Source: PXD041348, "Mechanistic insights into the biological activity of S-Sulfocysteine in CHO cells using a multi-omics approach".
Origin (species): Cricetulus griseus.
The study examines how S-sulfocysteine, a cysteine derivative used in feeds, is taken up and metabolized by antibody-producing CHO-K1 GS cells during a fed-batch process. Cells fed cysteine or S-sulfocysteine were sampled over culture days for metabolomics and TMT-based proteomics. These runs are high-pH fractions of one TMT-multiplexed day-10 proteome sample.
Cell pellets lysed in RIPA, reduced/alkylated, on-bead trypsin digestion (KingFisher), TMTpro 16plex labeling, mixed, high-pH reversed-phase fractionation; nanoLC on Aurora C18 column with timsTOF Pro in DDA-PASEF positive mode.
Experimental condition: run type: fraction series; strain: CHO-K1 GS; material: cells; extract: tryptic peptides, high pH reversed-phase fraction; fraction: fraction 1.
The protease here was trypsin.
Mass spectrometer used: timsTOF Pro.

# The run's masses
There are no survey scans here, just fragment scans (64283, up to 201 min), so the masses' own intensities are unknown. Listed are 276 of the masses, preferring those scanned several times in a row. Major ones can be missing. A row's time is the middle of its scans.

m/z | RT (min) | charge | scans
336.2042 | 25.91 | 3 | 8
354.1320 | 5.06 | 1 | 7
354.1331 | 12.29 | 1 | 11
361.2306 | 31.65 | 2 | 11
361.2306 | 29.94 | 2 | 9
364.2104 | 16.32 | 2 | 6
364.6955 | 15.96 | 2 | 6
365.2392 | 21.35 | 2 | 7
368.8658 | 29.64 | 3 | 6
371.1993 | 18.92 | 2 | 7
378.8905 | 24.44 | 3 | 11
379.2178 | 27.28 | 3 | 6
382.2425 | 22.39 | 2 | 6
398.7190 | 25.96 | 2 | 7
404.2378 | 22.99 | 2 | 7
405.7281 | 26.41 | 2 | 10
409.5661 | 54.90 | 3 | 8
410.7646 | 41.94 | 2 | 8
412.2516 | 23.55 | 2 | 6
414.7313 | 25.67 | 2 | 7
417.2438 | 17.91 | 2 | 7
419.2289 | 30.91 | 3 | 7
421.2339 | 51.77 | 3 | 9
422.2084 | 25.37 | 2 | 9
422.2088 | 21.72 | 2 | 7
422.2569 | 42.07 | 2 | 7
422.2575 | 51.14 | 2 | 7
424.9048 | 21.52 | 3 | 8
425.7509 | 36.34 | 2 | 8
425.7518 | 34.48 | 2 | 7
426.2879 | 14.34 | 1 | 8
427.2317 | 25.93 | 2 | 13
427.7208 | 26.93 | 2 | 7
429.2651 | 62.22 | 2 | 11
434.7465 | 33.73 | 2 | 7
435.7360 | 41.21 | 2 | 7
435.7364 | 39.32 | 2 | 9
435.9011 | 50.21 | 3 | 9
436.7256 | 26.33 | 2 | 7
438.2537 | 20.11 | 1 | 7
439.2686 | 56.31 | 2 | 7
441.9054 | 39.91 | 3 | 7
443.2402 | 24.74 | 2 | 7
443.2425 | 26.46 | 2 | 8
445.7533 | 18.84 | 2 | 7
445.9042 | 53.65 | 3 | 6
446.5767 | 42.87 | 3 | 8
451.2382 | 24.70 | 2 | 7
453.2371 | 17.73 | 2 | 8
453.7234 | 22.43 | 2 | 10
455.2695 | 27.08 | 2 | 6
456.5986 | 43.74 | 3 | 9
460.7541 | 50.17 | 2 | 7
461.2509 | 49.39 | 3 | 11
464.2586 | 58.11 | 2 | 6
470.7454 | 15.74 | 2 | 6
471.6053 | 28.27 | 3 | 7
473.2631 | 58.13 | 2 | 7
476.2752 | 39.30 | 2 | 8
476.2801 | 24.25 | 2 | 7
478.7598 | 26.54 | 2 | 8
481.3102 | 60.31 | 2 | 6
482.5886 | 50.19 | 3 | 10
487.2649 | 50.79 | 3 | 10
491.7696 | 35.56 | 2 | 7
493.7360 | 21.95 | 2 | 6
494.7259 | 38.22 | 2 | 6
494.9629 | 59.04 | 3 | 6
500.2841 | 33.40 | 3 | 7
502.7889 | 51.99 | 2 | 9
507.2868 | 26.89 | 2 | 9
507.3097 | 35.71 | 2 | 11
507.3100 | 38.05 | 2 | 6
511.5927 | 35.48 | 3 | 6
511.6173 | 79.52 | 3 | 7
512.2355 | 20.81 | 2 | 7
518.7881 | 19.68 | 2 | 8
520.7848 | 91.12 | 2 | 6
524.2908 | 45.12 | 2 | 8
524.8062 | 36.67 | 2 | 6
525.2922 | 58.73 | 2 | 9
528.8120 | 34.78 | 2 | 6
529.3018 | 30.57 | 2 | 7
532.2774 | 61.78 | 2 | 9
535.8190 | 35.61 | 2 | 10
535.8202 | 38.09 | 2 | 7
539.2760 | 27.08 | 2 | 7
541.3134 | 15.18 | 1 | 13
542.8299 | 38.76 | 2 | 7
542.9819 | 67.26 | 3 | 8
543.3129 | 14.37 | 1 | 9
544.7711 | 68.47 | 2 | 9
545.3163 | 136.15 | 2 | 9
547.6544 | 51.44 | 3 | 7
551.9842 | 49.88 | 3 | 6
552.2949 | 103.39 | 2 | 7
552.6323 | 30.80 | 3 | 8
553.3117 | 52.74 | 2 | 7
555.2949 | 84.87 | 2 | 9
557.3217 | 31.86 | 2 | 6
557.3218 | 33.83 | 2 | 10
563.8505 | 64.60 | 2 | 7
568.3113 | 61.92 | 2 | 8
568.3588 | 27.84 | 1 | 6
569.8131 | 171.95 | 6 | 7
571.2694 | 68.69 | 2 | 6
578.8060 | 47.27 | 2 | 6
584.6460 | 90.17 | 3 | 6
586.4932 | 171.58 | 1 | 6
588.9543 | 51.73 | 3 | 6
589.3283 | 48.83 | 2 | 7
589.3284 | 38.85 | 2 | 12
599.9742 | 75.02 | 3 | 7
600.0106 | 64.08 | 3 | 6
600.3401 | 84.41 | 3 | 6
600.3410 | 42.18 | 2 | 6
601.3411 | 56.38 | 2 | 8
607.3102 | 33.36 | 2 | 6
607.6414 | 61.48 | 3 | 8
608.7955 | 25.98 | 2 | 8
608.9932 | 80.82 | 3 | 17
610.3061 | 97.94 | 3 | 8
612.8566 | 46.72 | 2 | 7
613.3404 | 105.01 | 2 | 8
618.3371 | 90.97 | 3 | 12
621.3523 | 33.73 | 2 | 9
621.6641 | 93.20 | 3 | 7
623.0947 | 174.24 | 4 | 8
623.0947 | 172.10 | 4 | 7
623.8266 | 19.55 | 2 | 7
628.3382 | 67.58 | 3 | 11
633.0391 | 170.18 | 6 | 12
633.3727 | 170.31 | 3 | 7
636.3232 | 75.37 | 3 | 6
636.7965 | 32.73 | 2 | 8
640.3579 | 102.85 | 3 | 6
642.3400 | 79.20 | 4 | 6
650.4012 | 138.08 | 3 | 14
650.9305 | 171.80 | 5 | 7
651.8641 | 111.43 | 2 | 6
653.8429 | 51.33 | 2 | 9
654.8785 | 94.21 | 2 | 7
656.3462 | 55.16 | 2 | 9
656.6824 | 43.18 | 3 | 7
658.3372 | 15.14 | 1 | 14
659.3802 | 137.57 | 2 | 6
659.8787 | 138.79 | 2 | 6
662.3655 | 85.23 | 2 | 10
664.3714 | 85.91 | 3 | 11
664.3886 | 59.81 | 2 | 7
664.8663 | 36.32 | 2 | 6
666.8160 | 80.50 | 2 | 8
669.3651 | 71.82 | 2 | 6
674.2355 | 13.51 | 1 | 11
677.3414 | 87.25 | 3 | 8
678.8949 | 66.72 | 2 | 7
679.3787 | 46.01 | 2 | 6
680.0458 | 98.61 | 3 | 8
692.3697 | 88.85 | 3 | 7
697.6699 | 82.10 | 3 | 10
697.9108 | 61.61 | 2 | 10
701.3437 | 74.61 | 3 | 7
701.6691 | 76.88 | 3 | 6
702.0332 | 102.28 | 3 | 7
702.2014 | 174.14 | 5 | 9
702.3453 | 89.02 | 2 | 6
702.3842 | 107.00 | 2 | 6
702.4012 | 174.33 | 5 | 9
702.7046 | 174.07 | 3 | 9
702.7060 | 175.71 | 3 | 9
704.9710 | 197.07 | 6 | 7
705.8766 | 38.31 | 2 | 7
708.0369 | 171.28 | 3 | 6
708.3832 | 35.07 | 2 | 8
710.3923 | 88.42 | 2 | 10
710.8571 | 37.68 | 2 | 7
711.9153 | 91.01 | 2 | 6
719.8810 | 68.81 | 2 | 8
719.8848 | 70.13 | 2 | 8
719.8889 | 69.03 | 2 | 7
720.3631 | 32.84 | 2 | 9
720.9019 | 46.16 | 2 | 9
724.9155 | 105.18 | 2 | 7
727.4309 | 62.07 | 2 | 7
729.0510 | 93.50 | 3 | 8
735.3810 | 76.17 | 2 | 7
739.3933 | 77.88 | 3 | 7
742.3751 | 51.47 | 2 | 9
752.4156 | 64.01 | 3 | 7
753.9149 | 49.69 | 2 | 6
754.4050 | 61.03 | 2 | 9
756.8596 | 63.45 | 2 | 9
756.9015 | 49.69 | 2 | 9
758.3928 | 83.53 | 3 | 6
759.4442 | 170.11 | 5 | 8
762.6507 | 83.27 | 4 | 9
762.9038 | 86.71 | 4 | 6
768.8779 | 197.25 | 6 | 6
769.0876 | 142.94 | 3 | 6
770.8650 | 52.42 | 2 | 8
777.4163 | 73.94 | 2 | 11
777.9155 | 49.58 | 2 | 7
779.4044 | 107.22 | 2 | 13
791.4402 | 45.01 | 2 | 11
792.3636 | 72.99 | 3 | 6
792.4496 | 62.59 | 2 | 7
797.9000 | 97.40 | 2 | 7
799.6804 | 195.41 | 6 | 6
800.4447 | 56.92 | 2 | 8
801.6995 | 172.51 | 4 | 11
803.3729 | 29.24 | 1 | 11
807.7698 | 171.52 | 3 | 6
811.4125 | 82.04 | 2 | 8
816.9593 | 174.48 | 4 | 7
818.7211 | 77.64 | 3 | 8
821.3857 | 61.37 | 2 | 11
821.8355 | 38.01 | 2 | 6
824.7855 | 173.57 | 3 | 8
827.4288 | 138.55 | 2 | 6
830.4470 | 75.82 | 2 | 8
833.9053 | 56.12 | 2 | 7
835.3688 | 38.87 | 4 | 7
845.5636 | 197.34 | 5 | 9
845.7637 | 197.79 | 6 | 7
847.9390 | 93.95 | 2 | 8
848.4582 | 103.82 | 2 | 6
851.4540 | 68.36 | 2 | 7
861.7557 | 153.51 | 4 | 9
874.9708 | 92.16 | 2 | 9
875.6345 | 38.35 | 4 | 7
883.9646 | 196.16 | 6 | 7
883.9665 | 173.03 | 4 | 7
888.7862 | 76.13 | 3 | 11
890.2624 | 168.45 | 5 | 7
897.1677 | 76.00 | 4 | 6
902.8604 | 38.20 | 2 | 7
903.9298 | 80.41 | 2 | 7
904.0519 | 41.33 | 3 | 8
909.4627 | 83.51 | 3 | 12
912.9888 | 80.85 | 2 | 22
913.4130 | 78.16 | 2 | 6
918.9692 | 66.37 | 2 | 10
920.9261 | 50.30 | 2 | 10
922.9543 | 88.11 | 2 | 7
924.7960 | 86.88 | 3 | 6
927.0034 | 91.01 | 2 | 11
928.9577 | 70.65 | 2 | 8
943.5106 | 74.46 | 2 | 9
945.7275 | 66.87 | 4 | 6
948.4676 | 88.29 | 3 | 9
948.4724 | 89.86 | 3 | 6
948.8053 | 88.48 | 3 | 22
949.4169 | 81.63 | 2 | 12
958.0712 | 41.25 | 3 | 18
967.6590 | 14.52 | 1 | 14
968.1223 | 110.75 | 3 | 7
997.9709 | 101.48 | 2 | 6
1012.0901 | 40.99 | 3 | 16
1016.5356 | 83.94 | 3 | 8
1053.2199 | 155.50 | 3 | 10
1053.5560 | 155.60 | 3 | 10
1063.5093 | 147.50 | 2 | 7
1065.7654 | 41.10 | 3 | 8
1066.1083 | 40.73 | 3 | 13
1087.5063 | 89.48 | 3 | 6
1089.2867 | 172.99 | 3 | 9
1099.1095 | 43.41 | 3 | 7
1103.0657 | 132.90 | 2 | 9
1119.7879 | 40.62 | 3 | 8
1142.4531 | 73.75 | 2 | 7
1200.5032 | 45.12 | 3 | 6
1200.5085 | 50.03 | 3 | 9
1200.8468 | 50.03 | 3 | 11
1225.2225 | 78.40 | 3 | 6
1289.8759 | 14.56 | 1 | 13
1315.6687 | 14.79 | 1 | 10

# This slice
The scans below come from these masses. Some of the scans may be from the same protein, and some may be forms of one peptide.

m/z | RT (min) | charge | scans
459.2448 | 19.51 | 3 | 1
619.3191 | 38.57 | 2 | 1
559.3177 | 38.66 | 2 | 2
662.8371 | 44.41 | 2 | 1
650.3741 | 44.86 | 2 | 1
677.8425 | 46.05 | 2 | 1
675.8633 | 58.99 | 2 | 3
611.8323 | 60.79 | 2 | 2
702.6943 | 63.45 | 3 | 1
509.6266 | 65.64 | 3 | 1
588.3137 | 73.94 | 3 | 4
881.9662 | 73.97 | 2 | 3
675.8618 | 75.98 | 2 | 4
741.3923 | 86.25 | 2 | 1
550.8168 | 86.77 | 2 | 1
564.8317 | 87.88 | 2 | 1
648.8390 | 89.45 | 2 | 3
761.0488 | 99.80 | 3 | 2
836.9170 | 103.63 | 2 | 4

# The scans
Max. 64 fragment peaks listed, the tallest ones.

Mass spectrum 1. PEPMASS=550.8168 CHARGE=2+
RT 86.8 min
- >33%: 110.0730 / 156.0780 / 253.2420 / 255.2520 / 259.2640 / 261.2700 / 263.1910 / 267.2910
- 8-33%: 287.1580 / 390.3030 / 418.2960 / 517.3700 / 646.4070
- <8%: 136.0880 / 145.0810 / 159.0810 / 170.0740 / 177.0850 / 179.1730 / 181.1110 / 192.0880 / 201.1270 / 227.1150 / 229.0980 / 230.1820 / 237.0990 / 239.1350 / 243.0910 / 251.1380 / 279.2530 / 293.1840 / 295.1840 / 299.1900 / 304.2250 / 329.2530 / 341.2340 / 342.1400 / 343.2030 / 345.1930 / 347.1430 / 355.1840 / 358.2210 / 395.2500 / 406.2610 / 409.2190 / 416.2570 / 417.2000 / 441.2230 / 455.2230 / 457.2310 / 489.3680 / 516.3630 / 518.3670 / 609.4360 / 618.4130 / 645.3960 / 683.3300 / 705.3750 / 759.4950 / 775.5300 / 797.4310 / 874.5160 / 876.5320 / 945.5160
Peptide call: (tmtpro)-IVEIDAH
Posterior probability: 0.95
From: Myosin-binding protein H-like (I79_019395, G3I7A8)
Fragment ions: 156.0780 (y1+); 227.1150 (y2+); 342.1400 (y3+); 455.2230 (y4+); 683.3300 (y6+); 418.2960 (b1+); 517.3700 (b2+); 646.4070 (b3+); 759.4950 (b4+); 874.5160 (b5+); 390.3030 (a1+); 489.3680 (a2+); 618.4130 (a3+); 457.2310 (internal VEID); 110.0730 (H immonium)

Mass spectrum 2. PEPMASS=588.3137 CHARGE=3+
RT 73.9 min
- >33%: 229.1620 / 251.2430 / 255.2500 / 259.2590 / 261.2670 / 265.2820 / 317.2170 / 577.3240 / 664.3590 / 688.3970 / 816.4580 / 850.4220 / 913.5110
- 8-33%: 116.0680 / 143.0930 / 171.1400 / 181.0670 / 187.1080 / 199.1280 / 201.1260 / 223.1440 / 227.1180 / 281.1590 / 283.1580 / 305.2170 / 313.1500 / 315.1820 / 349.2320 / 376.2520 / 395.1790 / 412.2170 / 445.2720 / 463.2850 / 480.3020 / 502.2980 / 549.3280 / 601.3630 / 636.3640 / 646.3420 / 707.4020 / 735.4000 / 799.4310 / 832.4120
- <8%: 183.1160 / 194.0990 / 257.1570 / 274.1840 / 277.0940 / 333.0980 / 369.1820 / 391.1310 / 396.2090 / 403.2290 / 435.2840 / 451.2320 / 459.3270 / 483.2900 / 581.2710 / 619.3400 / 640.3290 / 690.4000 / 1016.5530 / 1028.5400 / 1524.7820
Peptide call: (tmtpro)-ASNSADPQSVVEVR
Posterior probability: 0.99
From: Dipeptidyl peptidase 2 (Dpp7, G3IN86)
Fragment ions: 274.1840 (y2+); 403.2290 (y3+); 502.2980 (y4+); 601.3630 (y5+); 688.3970 (y6+); 816.4580 (y7+); 913.5110 (y8+); 1028.5400 (y9+); 396.2090 (y11+++); 376.2520 (b1+); 463.2850 (b2+); 577.3240 (b3+); 664.3590 (b4+); 735.4000 (b5+); 850.4220 (b6+); 257.1570 (y2-NH3+); 799.4310 (y7-NH3+); 445.2720 (b2-H2O+); 646.3420 (b4-H2O+); 832.4120 (b6-H2O+); 435.2840 (a2+); 549.3280 (a3+); 636.3640 (a4+); 707.4020 (a5+); 313.1500 (internal PQS); 412.2170 (internal PQSV); 640.3290 (internal PQSVVE); 305.2170 (whole tag)

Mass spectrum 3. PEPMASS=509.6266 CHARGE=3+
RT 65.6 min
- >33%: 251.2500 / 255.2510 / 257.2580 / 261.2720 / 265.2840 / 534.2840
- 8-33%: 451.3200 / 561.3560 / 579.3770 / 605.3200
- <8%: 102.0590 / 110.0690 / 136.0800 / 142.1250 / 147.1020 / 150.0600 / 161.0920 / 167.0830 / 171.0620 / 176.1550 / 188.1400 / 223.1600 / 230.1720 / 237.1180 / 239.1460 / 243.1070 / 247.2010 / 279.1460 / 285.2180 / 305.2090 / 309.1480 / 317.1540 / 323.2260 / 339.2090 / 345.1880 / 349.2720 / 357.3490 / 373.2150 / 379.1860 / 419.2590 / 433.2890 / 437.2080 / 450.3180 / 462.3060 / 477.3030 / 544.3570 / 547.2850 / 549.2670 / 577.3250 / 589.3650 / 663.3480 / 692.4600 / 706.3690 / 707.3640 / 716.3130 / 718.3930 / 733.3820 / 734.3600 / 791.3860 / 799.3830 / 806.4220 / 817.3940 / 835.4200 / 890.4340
Peptide call: (tmtpro)-NDAETLQK(tmtpro)
Posterior probability: 0.99
From: Condensin complex subunit 3 isoform X1 (Ncapg, A0A9J7EZH4)
Fragment ions: 451.3200 (y1+); 579.3770 (y2+); 692.4600 (y3+); 419.2590 (b1+); 534.2840 (b2+); 605.3200 (b3+); 734.3600 (b4+); 835.4200 (b5+); 817.3940 (b5-H2O+); 577.3250 (a3+); 706.3690 (a4+)

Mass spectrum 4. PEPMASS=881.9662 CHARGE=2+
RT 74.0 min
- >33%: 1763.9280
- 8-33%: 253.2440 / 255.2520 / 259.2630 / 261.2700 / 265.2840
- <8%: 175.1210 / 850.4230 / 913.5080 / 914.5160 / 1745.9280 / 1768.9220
Peptide call: (tmtpro)-ASNSADPQSVVEVR
Posterior probability: 0.60
Close rivals: something else (0.40)
From: Dipeptidyl peptidase 2 (Dpp7, G3IN86), if the peptide is right
Fragment ions: 175.1210 (y1+); 913.5080 (y8+); 850.4230 (b6+)

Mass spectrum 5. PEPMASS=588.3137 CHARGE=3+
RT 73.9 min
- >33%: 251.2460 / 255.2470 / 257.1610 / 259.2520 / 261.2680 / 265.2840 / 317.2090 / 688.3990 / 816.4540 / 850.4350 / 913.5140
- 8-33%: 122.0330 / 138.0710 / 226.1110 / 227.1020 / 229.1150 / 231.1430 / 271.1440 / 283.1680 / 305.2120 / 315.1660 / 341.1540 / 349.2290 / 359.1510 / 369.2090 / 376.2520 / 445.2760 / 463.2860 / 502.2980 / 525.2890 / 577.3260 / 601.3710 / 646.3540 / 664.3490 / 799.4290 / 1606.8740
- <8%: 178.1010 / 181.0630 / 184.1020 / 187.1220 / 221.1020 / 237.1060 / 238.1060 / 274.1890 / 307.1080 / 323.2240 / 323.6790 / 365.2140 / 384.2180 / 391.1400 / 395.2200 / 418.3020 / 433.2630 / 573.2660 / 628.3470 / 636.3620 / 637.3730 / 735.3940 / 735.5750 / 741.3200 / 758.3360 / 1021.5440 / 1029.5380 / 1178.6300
Same precursor as scan 2 and at about the same time. Shared peaks include scan 2's b5+, b6+, y2+, y4+, y5+, y6+, y7+ and y8+.
Peptide call: (tmtpro)-ASNSADPQSVVEVR
Posterior probability: 0.99
From: Dipeptidyl peptidase 2 (Dpp7, G3IN86)
Fragment ions: 274.1890 (y2+); 502.2980 (y4+); 601.3710 (y5+); 688.3990 (y6+); 816.4540 (y7+); 913.5140 (y8+); 376.2520 (b1+); 463.2860 (b2+); 577.3260 (b3+); 664.3490 (b4+); 735.3940 (b5+); 850.4350 (b6+); 257.1610 (y2-NH3+); 799.4290 (y7-NH3+); 445.2760 (b2-H2O+); 646.3540 (b4-H2O+); 636.3620 (a4+); 315.1660 (internal QSV); 305.2120 (whole tag)

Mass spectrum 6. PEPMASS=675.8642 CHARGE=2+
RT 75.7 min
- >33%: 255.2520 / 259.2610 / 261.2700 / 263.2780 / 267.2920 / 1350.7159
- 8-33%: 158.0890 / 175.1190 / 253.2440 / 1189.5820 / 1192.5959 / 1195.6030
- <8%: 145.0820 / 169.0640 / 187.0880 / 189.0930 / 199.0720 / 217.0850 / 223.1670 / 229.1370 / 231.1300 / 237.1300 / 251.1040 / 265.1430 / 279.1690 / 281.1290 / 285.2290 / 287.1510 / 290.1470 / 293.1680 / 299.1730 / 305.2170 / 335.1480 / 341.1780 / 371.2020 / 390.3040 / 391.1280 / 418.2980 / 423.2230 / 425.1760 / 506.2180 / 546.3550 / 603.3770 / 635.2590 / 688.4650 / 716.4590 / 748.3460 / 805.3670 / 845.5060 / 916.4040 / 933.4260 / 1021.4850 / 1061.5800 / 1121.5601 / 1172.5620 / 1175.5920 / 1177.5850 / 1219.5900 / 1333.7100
Peptide call: (tmtpro)-LQGLESEDR
Posterior probability: 0.90
From: thioredoxin-dependent peroxiredoxin (Prdx4, A0A9J7GJH0)
Fragment ions: 175.1190 (y1+); 290.1470 (y2+); 506.2180 (y4+); 635.2590 (y5+); 748.3460 (y6+); 805.3670 (y7+); 933.4260 (y8+); 418.2980 (b1+); 546.3550 (b2+); 603.3770 (b3+); 716.4590 (b4+); 845.5060 (b5+); 1061.5800 (b7+); 916.4040 (y8-NH3+); 390.3040 (a1+); 688.4650 (a4+); 1350.7159 (p+)

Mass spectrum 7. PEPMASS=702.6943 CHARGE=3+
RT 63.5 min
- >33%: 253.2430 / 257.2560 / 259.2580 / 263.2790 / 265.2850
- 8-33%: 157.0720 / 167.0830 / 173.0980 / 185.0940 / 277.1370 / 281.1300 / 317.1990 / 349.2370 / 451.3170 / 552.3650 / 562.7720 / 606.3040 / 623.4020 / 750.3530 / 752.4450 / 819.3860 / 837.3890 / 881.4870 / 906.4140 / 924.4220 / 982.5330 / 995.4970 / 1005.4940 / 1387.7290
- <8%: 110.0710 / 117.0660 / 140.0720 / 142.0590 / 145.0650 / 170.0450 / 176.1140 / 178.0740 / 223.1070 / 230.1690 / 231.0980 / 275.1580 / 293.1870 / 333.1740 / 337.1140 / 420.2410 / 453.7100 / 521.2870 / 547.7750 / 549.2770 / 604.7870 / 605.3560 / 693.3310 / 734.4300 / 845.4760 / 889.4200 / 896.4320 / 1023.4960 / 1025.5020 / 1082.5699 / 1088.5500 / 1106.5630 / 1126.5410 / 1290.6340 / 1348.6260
Peptide call: (tmtpro)-DEGSGSSVTTEEATK(tmtpro)
Posterior probability: 0.99
From: X-ray repair cross-complementing protein 5 (H671_2g6393, A0A061IJV7)
Fragment ions: 451.3170 (y1+); 552.3650 (y2+); 623.4020 (y3+); 752.4450 (y4+); 881.4870 (y5+); 982.5330 (y6+); 420.2410 (b1+); 549.2770 (b2+); 606.3040 (b3+); 693.3310 (b4+); 750.3530 (b5+); 837.3890 (b6+); 924.4220 (b7+); 1023.4960 (b8+); 734.4300 (y4-H2O+); 819.3860 (b6-H2O+); 906.4140 (b7-H2O+); 521.2870 (a2+); 995.4970 (a8+)

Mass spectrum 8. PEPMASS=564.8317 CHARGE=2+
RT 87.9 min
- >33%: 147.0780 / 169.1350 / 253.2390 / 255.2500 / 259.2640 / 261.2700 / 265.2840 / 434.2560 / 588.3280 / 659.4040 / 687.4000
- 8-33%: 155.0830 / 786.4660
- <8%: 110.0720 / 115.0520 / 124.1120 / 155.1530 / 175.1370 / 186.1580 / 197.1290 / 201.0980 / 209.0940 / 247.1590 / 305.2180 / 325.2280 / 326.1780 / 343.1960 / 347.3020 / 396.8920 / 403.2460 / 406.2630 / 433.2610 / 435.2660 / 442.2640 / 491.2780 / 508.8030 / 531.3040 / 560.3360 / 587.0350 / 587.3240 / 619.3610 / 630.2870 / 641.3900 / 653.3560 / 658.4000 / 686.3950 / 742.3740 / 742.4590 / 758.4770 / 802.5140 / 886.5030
Peptide call: (tmtpro)-EPGVVPVQ
Posterior probability: 0.98
From: 1-acyl-sn-glycerol-3-phosphate acyltransferase (Agpat2, A0A8C2M3I0)
Fragment ions: 147.0780 (y1+); 343.1960 (y3+); 442.2640 (y4+); 434.2560 (b1+); 531.3040 (b2+); 588.3280 (b3+); 687.4000 (b4+); 786.4660 (b5+); 406.2630 (a1+); 560.3360 (a3+); 659.4040 (a4+)

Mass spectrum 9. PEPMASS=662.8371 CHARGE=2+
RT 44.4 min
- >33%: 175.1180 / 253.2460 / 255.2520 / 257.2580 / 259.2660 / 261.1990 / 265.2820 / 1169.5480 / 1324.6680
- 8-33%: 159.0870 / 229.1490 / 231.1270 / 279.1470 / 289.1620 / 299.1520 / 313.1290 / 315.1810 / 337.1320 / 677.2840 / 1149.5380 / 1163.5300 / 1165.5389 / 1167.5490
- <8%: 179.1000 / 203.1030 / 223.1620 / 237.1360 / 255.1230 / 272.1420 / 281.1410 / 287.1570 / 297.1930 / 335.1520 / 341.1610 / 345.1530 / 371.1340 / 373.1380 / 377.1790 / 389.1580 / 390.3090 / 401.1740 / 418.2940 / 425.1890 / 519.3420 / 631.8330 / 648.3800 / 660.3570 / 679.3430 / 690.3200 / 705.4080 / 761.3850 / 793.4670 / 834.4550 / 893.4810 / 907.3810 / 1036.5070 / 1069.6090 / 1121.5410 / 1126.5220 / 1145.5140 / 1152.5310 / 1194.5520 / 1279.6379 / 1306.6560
Peptide call: (tmtpro)-LTEGESDNR
Posterior probability: 0.90
From: Metastasis-associated gene family, member 2 (Mta2, A0A061I8L9)
Fragment ions: 175.1180 (y1+); 289.1620 (y2+); 677.2840 (y6+); 907.3810 (y8+); 418.2940 (b1+); 519.3420 (b2+); 648.3800 (b3+); 705.4080 (b4+); 834.4550 (b5+); 1036.5070 (b7+); 390.3090 (a1+); 1324.6680 (p+)

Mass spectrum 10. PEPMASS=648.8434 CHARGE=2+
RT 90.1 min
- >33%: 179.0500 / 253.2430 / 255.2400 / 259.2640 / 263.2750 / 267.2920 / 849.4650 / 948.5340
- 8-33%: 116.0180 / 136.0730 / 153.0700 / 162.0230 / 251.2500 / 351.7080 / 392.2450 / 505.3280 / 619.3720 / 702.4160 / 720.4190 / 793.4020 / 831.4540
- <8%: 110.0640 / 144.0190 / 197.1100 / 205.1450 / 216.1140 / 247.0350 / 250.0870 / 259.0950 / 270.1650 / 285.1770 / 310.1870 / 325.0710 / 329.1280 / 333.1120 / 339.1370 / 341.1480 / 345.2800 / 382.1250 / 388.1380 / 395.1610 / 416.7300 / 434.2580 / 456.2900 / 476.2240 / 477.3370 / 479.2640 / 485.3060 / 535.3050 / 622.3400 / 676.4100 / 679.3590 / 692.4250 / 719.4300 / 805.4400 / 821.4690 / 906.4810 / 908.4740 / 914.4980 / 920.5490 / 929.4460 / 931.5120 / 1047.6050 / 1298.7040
Peptide call: (tmtpro)-SINTEVVAC(cam)
Posterior probability: 0.99
From: thioredoxin-dependent peroxiredoxin (Prdx4, A0A9J7GJH0)
Fragment ions: 179.0500 (y1+); 250.0870 (y2+); 392.2450 (b1+); 505.3280 (b2+); 619.3720 (b3+); 720.4190 (b4+); 849.4650 (b5+); 948.5340 (b6+); 1047.6050 (b7+); 702.4160 (b4-H2O+); 831.4540 (b5-H2O+); 931.5120 (b6-NH3+); 477.3370 (a2+); 692.4250 (a4+); 821.4690 (a5+)

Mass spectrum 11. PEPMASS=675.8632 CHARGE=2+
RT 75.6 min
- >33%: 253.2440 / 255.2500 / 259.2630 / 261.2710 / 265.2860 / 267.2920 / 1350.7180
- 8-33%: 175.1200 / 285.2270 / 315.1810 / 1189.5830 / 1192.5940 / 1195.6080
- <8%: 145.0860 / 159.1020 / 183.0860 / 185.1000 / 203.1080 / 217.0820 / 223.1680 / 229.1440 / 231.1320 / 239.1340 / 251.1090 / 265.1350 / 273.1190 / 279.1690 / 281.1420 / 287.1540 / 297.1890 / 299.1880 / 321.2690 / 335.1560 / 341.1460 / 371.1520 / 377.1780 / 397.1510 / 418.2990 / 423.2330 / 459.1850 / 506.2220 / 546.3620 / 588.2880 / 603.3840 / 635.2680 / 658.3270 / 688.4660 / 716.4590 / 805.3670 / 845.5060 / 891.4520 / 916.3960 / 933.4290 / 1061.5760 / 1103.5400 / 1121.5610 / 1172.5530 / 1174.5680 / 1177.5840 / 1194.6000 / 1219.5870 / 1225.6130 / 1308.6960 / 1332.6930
The same precursor as scan 6 and at about the same time. The peaks in common include that scan's b4+, b5+, b7+, y1+, y4+, y5+, y7+ and y8+.
Peptide call: (tmtpro)-LQGLESEDR
Posterior probability: 0.90
From: thioredoxin-dependent peroxiredoxin (Prdx4, A0A9J7GJH0)
Fragment ions: 175.1200 (y1+); 506.2220 (y4+); 635.2680 (y5+); 805.3670 (y7+); 933.4290 (y8+); 418.2990 (b1+); 546.3620 (b2+); 603.3840 (b3+); 716.4590 (b4+); 845.5060 (b5+); 1061.5760 (b7+); 273.1190 (y2-NH3+); 916.3960 (y8-NH3+); 688.4660 (a4+); 1350.7180 (p+)

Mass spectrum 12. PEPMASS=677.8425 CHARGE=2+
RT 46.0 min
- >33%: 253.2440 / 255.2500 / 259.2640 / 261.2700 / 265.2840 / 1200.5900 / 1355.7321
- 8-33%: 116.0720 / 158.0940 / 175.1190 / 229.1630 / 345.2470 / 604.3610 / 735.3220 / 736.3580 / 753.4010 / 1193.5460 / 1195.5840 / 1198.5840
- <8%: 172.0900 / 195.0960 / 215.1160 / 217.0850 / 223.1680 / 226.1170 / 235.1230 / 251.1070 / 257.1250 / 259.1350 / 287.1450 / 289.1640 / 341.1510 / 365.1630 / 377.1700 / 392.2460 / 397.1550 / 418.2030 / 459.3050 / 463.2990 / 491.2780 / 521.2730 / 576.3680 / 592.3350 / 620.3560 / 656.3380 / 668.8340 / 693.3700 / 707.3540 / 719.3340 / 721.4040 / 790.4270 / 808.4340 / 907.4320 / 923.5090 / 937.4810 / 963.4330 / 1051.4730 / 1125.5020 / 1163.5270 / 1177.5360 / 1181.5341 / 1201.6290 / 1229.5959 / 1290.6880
Peptide call: (tmtpro)-SLDTSEEGGR
Posterior probability: 0.90
From: Condensin complex subunit 3 isoform X1 (Ncapg, A0A9J7EZH4)
Fragment ions: 175.1190 (y1+); 289.1640 (y3+); 418.2030 (y4+); 735.3220 (y7+); 963.4330 (y9+); 392.2460 (b1+); 620.3560 (b3+); 721.4040 (b4+); 808.4340 (b5+); 937.4810 (b6+); 158.0940 (y1-NH3+); 215.1160 (y2-NH3+); 790.4270 (b5-H2O+); 668.8340 (p-H2O++)

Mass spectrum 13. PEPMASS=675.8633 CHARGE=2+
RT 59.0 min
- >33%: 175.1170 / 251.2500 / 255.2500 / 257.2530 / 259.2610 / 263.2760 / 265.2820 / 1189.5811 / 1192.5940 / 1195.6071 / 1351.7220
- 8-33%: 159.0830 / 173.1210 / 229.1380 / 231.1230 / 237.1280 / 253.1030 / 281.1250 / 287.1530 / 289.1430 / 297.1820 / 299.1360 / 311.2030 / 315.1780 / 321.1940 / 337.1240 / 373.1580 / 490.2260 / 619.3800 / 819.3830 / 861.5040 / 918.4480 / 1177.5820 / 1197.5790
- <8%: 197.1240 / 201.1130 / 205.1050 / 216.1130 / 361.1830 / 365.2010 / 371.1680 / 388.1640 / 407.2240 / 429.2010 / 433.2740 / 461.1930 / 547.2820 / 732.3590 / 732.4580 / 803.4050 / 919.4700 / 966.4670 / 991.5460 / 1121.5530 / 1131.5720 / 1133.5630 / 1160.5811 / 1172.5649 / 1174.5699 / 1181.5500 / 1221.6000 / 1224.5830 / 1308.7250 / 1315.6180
Peptide call: (tmtpro)-QVSIEEGER
Posterior probability: 0.90
From: Ras-related protein Rab-6A (Rab6a, A0A8C2MG78)
Fragment ions: 175.1170 (y1+); 361.1830 (y3+); 490.2260 (y4+); 732.3590 (y6+); 819.3830 (y7+); 918.4480 (y8+); 433.2740 (b1+); 619.3800 (b3+); 732.4580 (b4+); 861.5040 (b5+)

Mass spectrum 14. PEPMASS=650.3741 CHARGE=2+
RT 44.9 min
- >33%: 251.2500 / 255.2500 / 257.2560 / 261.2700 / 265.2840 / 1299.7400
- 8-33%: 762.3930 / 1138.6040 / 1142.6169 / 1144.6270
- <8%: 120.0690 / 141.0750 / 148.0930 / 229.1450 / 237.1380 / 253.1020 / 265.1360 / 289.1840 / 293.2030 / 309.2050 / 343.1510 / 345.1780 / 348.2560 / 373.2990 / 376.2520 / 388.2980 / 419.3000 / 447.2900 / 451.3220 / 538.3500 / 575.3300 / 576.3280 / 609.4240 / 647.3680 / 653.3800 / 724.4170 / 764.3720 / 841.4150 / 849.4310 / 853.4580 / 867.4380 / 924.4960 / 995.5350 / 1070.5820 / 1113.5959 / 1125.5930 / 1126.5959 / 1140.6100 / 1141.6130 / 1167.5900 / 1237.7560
Peptide call: (tmtpro)-AAEADSK(tmtpro)
Posterior probability: 0.90
From: Metastasis-associated gene family, member 2 (Mta2, A0A061I8L9)
Fragment ions: 451.3220 (y1+); 538.3500 (y2+); 653.3800 (y3+); 724.4170 (y4+); 853.4580 (y5+); 924.4960 (y6+); 376.2520 (b1+); 447.2900 (b2+); 576.3280 (b3+); 647.3680 (b4+); 762.3930 (b5+); 849.4310 (b6+); 348.2560 (a1+); 419.3000 (a2+); 1299.7400 (p+)

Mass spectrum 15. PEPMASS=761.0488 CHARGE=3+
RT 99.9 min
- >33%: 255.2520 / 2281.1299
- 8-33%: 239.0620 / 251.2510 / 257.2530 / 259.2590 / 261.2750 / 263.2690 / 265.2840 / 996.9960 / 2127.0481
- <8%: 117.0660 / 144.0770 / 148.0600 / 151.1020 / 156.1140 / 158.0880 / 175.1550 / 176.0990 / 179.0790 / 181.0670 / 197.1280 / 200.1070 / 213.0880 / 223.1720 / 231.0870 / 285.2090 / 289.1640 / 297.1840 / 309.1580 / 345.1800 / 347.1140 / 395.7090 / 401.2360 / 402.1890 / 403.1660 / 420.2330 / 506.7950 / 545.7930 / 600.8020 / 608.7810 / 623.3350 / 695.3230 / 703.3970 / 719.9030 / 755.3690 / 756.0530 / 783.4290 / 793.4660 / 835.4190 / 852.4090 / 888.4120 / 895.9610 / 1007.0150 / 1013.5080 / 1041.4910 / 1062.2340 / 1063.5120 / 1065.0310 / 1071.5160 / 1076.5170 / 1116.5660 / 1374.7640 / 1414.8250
Peptide call: (tmtpro)-FQAEIPDRLTEGESDNR
Posterior probability: 0.55
Close rivals: something else (0.45)
From: Metastasis-associated gene family, member 2 (Mta2, A0A061I8L9), if the peptide is right
Fragment ions: 289.1640 (y2+); 1374.7640 (b9+); 895.9610 (b13++); 996.9960 (b15++); 755.3690 (p-NH3+++); 2281.1299 (p+)

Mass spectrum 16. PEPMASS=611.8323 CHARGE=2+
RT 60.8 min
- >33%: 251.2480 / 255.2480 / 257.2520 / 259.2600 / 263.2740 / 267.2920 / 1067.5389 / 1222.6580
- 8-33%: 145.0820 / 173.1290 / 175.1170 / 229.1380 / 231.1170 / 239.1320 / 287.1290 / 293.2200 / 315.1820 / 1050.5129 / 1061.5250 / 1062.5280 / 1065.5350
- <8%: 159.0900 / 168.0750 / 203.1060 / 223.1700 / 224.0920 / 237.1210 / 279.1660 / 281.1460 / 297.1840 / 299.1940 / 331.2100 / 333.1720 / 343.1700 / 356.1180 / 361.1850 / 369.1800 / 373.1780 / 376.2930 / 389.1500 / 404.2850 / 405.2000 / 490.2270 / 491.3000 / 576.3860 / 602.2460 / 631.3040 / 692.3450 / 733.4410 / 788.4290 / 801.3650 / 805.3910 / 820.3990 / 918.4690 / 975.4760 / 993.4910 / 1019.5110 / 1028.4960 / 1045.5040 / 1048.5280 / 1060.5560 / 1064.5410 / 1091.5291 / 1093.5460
Peptide call: (tmtpro)-VSIEEGER
Posterior probability: 0.40
Close rivals: something else (0.60)
From: Ras-related protein Rab-6A (Rab6a, A0A8C2MG78), if the peptide is right
Fragment ions: 175.1170 (y1+); 361.1850 (y3+); 490.2270 (y4+); 404.2850 (b1+); 733.4410 (b4+); 1048.5280 (b7+); 343.1700 (y3-H2O+); 602.2460 (y5-NH3+); 801.3650 (y7-H2O+); 376.2930 (a1+); 1222.6580 (p+)

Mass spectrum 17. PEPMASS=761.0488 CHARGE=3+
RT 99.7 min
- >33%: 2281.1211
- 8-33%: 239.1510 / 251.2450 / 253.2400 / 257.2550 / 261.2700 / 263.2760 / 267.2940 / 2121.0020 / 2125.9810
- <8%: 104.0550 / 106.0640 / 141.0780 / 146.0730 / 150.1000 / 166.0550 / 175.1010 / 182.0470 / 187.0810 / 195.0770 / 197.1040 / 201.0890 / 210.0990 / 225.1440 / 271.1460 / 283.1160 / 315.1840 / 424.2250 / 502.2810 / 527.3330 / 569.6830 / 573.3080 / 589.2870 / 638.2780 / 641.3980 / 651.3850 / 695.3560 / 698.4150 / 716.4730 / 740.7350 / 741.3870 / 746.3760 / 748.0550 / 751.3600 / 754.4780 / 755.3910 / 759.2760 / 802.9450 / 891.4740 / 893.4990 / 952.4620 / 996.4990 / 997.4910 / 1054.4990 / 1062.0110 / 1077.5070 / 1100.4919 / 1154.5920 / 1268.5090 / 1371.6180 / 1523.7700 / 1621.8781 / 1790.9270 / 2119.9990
Peptide call: (tmtpro)-FQAEIPDRLTEGESDNR
Posterior probability: 0.90
From: Metastasis-associated gene family, member 2 (Mta2, A0A061I8L9)
Fragment ions: 751.3600 (y13++); 651.3850 (b3+); 893.4990 (b5+); 802.9450 (b11++); 1790.9270 (b13+); 1371.6180 (y12-NH3+)

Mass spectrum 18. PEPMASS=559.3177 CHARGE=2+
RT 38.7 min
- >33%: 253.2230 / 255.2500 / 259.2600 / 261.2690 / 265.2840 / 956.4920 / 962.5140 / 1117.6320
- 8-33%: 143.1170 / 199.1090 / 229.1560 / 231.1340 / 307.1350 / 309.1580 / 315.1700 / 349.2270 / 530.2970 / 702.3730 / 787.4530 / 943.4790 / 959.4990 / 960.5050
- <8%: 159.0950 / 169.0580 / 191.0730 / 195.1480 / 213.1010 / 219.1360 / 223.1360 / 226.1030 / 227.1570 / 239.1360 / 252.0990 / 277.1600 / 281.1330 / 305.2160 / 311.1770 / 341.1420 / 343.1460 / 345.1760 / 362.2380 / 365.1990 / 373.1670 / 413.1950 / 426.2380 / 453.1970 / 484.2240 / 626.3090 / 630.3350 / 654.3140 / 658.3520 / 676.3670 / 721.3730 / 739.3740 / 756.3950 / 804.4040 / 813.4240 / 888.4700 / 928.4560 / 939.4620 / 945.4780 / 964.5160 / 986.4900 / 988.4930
Peptide call: (tmtpro)-GPEGGIQR
Posterior probability: 0.90
From: Rho guanine nucleotide exchange factor 25 (Arhgef25, A0A9J7JAN2)
Fragment ions: 530.2970 (y5+); 756.3950 (y7+); 362.2380 (b1+); 702.3730 (b5+); 739.3740 (y7-NH3+); 1117.6320 (p+); 305.2160 (whole tag)

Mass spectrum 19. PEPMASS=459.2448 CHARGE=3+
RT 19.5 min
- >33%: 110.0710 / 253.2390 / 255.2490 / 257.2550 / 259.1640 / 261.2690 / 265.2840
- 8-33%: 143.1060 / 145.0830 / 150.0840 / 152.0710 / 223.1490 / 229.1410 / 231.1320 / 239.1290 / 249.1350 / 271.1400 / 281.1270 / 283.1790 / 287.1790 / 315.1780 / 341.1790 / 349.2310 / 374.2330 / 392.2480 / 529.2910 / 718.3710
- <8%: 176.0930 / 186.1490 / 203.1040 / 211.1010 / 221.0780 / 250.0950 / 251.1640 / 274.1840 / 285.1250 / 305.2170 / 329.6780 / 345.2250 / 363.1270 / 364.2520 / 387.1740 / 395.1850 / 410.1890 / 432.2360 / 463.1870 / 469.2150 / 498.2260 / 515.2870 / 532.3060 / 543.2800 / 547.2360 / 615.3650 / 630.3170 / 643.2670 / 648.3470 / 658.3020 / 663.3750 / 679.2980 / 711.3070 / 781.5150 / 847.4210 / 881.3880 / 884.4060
Peptide call: (tmtpro)-SHEANSTAVR
Posterior probability: 0.90
From: Condensin complex subunit 3 isoform X1 (Ncapg, A0A9J7EZH4)
Fragment ions: 274.1840 (y2+); 345.2250 (y3+); 718.3710 (y7+); 847.4210 (y8+); 392.2480 (b1+); 329.6780 (b3++); 515.2870 (y5-H2O+); 630.3170 (y6-NH3+); 315.1780 (y6-H2O++); 364.2520 (a1+); 110.0710 (H immonium)

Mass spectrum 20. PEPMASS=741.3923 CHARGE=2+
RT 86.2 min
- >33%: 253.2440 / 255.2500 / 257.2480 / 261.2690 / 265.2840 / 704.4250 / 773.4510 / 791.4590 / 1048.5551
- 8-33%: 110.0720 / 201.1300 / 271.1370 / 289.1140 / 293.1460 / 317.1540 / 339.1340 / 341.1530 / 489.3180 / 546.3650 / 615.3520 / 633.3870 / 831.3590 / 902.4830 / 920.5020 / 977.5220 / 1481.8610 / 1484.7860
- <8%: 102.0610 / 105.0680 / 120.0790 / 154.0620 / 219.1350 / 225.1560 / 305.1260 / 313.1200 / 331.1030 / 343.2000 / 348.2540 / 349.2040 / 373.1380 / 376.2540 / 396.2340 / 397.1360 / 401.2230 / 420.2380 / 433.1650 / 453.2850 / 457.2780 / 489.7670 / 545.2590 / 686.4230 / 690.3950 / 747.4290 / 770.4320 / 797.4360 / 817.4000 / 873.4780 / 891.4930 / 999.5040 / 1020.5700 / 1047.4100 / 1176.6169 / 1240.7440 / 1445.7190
Peptide call: (tmtpro)-AIGSASEGAQSSL
Posterior probability: 0.99
From: Myosin-binding protein H-like (I79_019395, G3I7A8)
Fragment ions: 219.1350 (y2+); 376.2540 (b1+); 546.3650 (b3+); 633.3870 (b4+); 704.4250 (b5+); 791.4590 (b6+); 920.5020 (b7+); 977.5220 (b8+); 1048.5551 (b9+); 1176.6169 (b10+); 545.2590 (y6-NH3+); 686.4230 (b5-H2O+); 773.4510 (b6-H2O+); 902.4830 (b7-H2O+); 348.2540 (a1+); 1020.5700 (a9+)

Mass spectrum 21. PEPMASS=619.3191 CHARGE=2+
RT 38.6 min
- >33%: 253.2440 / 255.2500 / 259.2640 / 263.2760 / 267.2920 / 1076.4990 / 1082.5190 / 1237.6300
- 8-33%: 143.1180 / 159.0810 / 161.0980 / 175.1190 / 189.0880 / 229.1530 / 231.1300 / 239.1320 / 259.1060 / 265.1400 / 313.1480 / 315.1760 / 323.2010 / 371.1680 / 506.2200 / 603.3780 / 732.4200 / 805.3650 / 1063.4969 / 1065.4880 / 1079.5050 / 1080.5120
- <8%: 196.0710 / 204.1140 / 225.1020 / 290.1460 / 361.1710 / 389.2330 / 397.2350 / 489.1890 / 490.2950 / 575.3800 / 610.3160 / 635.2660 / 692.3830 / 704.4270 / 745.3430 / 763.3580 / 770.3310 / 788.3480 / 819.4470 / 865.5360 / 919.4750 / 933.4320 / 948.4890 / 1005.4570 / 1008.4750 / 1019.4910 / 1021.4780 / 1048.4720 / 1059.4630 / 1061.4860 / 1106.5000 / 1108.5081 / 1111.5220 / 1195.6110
Compared with scan 11, the neutral mass is about 113.09 Da lighter. Recurring here: that scan's y1+, y4+, y5+ and y7+. Shifted by that mass: scan 11's b3+ to 490.2950 (b2+ here), b4+ to 603.3780 (b3+ here), b5+ to 732.4200 (b4+ here), b7+ to 948.4890 (b6+ here).
Peptide call: (tmtpro)-QGLESEDR
Posterior probability: 0.90
From: thioredoxin-dependent peroxiredoxin (Prdx4, A0A9J7GJH0)
Fragment ions: 175.1190 (y1+); 290.1460 (y2+); 506.2200 (y4+); 635.2660 (y5+); 805.3650 (y7+); 490.2950 (b2+); 603.3780 (b3+); 732.4200 (b4+); 819.4470 (b5+); 948.4890 (b6+); 489.1890 (y4-NH3+); 788.3480 (y7-NH3+); 575.3800 (a3+); 704.4270 (a4+); 610.3160 (p-H2O++); 1237.6300 (p+)

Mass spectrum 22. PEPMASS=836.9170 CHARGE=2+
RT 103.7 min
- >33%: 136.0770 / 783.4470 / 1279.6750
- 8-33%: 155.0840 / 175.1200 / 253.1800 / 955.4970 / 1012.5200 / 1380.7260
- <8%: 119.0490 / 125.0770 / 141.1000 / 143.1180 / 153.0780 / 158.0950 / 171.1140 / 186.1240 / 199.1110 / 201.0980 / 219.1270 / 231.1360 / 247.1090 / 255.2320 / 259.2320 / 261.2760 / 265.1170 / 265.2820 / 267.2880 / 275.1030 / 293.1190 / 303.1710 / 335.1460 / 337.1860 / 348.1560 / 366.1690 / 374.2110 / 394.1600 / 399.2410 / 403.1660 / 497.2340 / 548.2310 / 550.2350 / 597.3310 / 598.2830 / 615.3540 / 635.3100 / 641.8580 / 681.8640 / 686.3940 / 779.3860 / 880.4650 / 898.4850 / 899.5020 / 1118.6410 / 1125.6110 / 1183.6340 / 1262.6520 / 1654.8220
Peptide call: (ac)-SYTPGIGGDPAQLAQR
Posterior probability: 0.99
From: Syntaxin-7 (Stx7, A0A061IGQ3)
Fragment ions: 175.1200 (y1+); 374.2110 (y3+); 615.3540 (y5+); 686.3940 (y6+); 783.4470 (y7+); 898.4850 (y8+); 955.4970 (y9+); 1012.5200 (y10+); 1125.6110 (y11+); 1279.6750 (y13+); 1380.7260 (y14+); 293.1190 (b2+); 394.1600 (b3+); 548.2310 (b5+); 158.0950 (y1-NH3+); 880.4650 (y8-H2O+); 1262.6520 (y13-NH3+); 681.8640 (y14-H2O++); 275.1030 (b2-H2O+); 265.1170 (a2+); 366.1690 (a3+); 143.1180 (internal GI-CO); 171.1140 (internal GI); 497.2340 (internal PGIGGD); 136.0770 (Y immonium)

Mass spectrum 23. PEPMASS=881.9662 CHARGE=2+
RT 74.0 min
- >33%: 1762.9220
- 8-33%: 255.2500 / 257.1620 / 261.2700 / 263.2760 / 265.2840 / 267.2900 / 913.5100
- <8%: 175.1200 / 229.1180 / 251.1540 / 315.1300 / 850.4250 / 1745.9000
Peptide call: (tmtpro)-ASNSADPQSVVEVR
Posterior probability: 0.60
Close rivals: something else (0.40)
From: Dipeptidyl peptidase 2 (Dpp7, G3IN86), if the peptide is right
Fragment ions: 175.1200 (y1+); 913.5100 (y8+); 850.4250 (b6+); 257.1620 (y2-NH3+); 1762.9220 (p+)

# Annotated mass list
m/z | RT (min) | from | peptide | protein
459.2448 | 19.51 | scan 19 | (tmtpro)-SHEANSTAVR | Ncapg
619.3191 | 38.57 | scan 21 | (tmtpro)-QGLESEDR | Prdx4
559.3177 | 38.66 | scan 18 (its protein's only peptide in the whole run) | (tmtpro)-GPEGGIQR | Arhgef25 (rests on one peptide)
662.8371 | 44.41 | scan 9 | (tmtpro)-LTEGESDNR | Mta2
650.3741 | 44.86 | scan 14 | (tmtpro)-AAEADSK(tmtpro) | Mta2
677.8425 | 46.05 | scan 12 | (tmtpro)-SLDTSEEGGR | Ncapg
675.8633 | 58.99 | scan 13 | (tmtpro)-QVSIEEGER | Rab6a
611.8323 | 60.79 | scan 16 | (tmtpro)-VSIEEGER (only a guess) | Rab6a, if the peptide is right
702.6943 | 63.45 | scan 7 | (tmtpro)-DEGSGSSVTTEEATK(tmtpro) | X-ray repair cross-complementing protein 5 (A0A061IJV7)
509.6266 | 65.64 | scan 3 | (tmtpro)-NDAETLQK(tmtpro) | Ncapg
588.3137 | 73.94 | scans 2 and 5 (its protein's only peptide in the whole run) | (tmtpro)-ASNSADPQSVVEVR | Dpp7 (rests on one peptide)
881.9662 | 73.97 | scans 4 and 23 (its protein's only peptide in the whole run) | (tmtpro)-ASNSADPQSVVEVR (uncertain) | Dpp7, if the peptide is right (rests on one peptide)
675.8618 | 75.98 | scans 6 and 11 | (tmtpro)-LQGLESEDR | Prdx4
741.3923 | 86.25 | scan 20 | (tmtpro)-AIGSASEGAQSSL | Myosin-binding protein H-like (G3I7A8)
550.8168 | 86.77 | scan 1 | (tmtpro)-IVEIDAH | Myosin-binding protein H-like (G3I7A8)
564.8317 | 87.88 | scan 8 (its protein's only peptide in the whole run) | (tmtpro)-EPGVVPVQ | Agpat2 (rests on one peptide)
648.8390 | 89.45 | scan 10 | (tmtpro)-SINTEVVAC(cam) | Prdx4
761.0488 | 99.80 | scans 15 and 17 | (tmtpro)-FQAEIPDRLTEGESDNR | Mta2
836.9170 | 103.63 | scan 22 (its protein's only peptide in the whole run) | (ac)-SYTPGIGGDPAQLAQR | Stx7 (rests on one peptide)

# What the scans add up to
- Scans 1 and 20: 2 peptides of Myosin-binding protein H-like (I79_019395, G3I7A8). These scans cover residues 58-64 and 160-172 of its 1190 residues.
- Scans 3, 12 and 19: 3 peptides of Condensin complex subunit 3 isoform X1 (Ncapg, A0A9J7EZH4). These scans cover residues 105-114, 410-419 and 549-556 of its 1003 residues.
- Scans 6, 10, 11 and 21: 3 peptides of thioredoxin-dependent peroxiredoxin (Prdx4, A0A9J7GJH0). These scans cover residues 38-46 and 168-176 of its 299 residues.
- Scans 9, 14 and 17: 3 peptides of Metastasis-associated gene family, member 2 (Mta2, A0A061I8L9). These scans cover residues 153-169 and 324-330 of its 668 residues. Scan 15 may belong here too.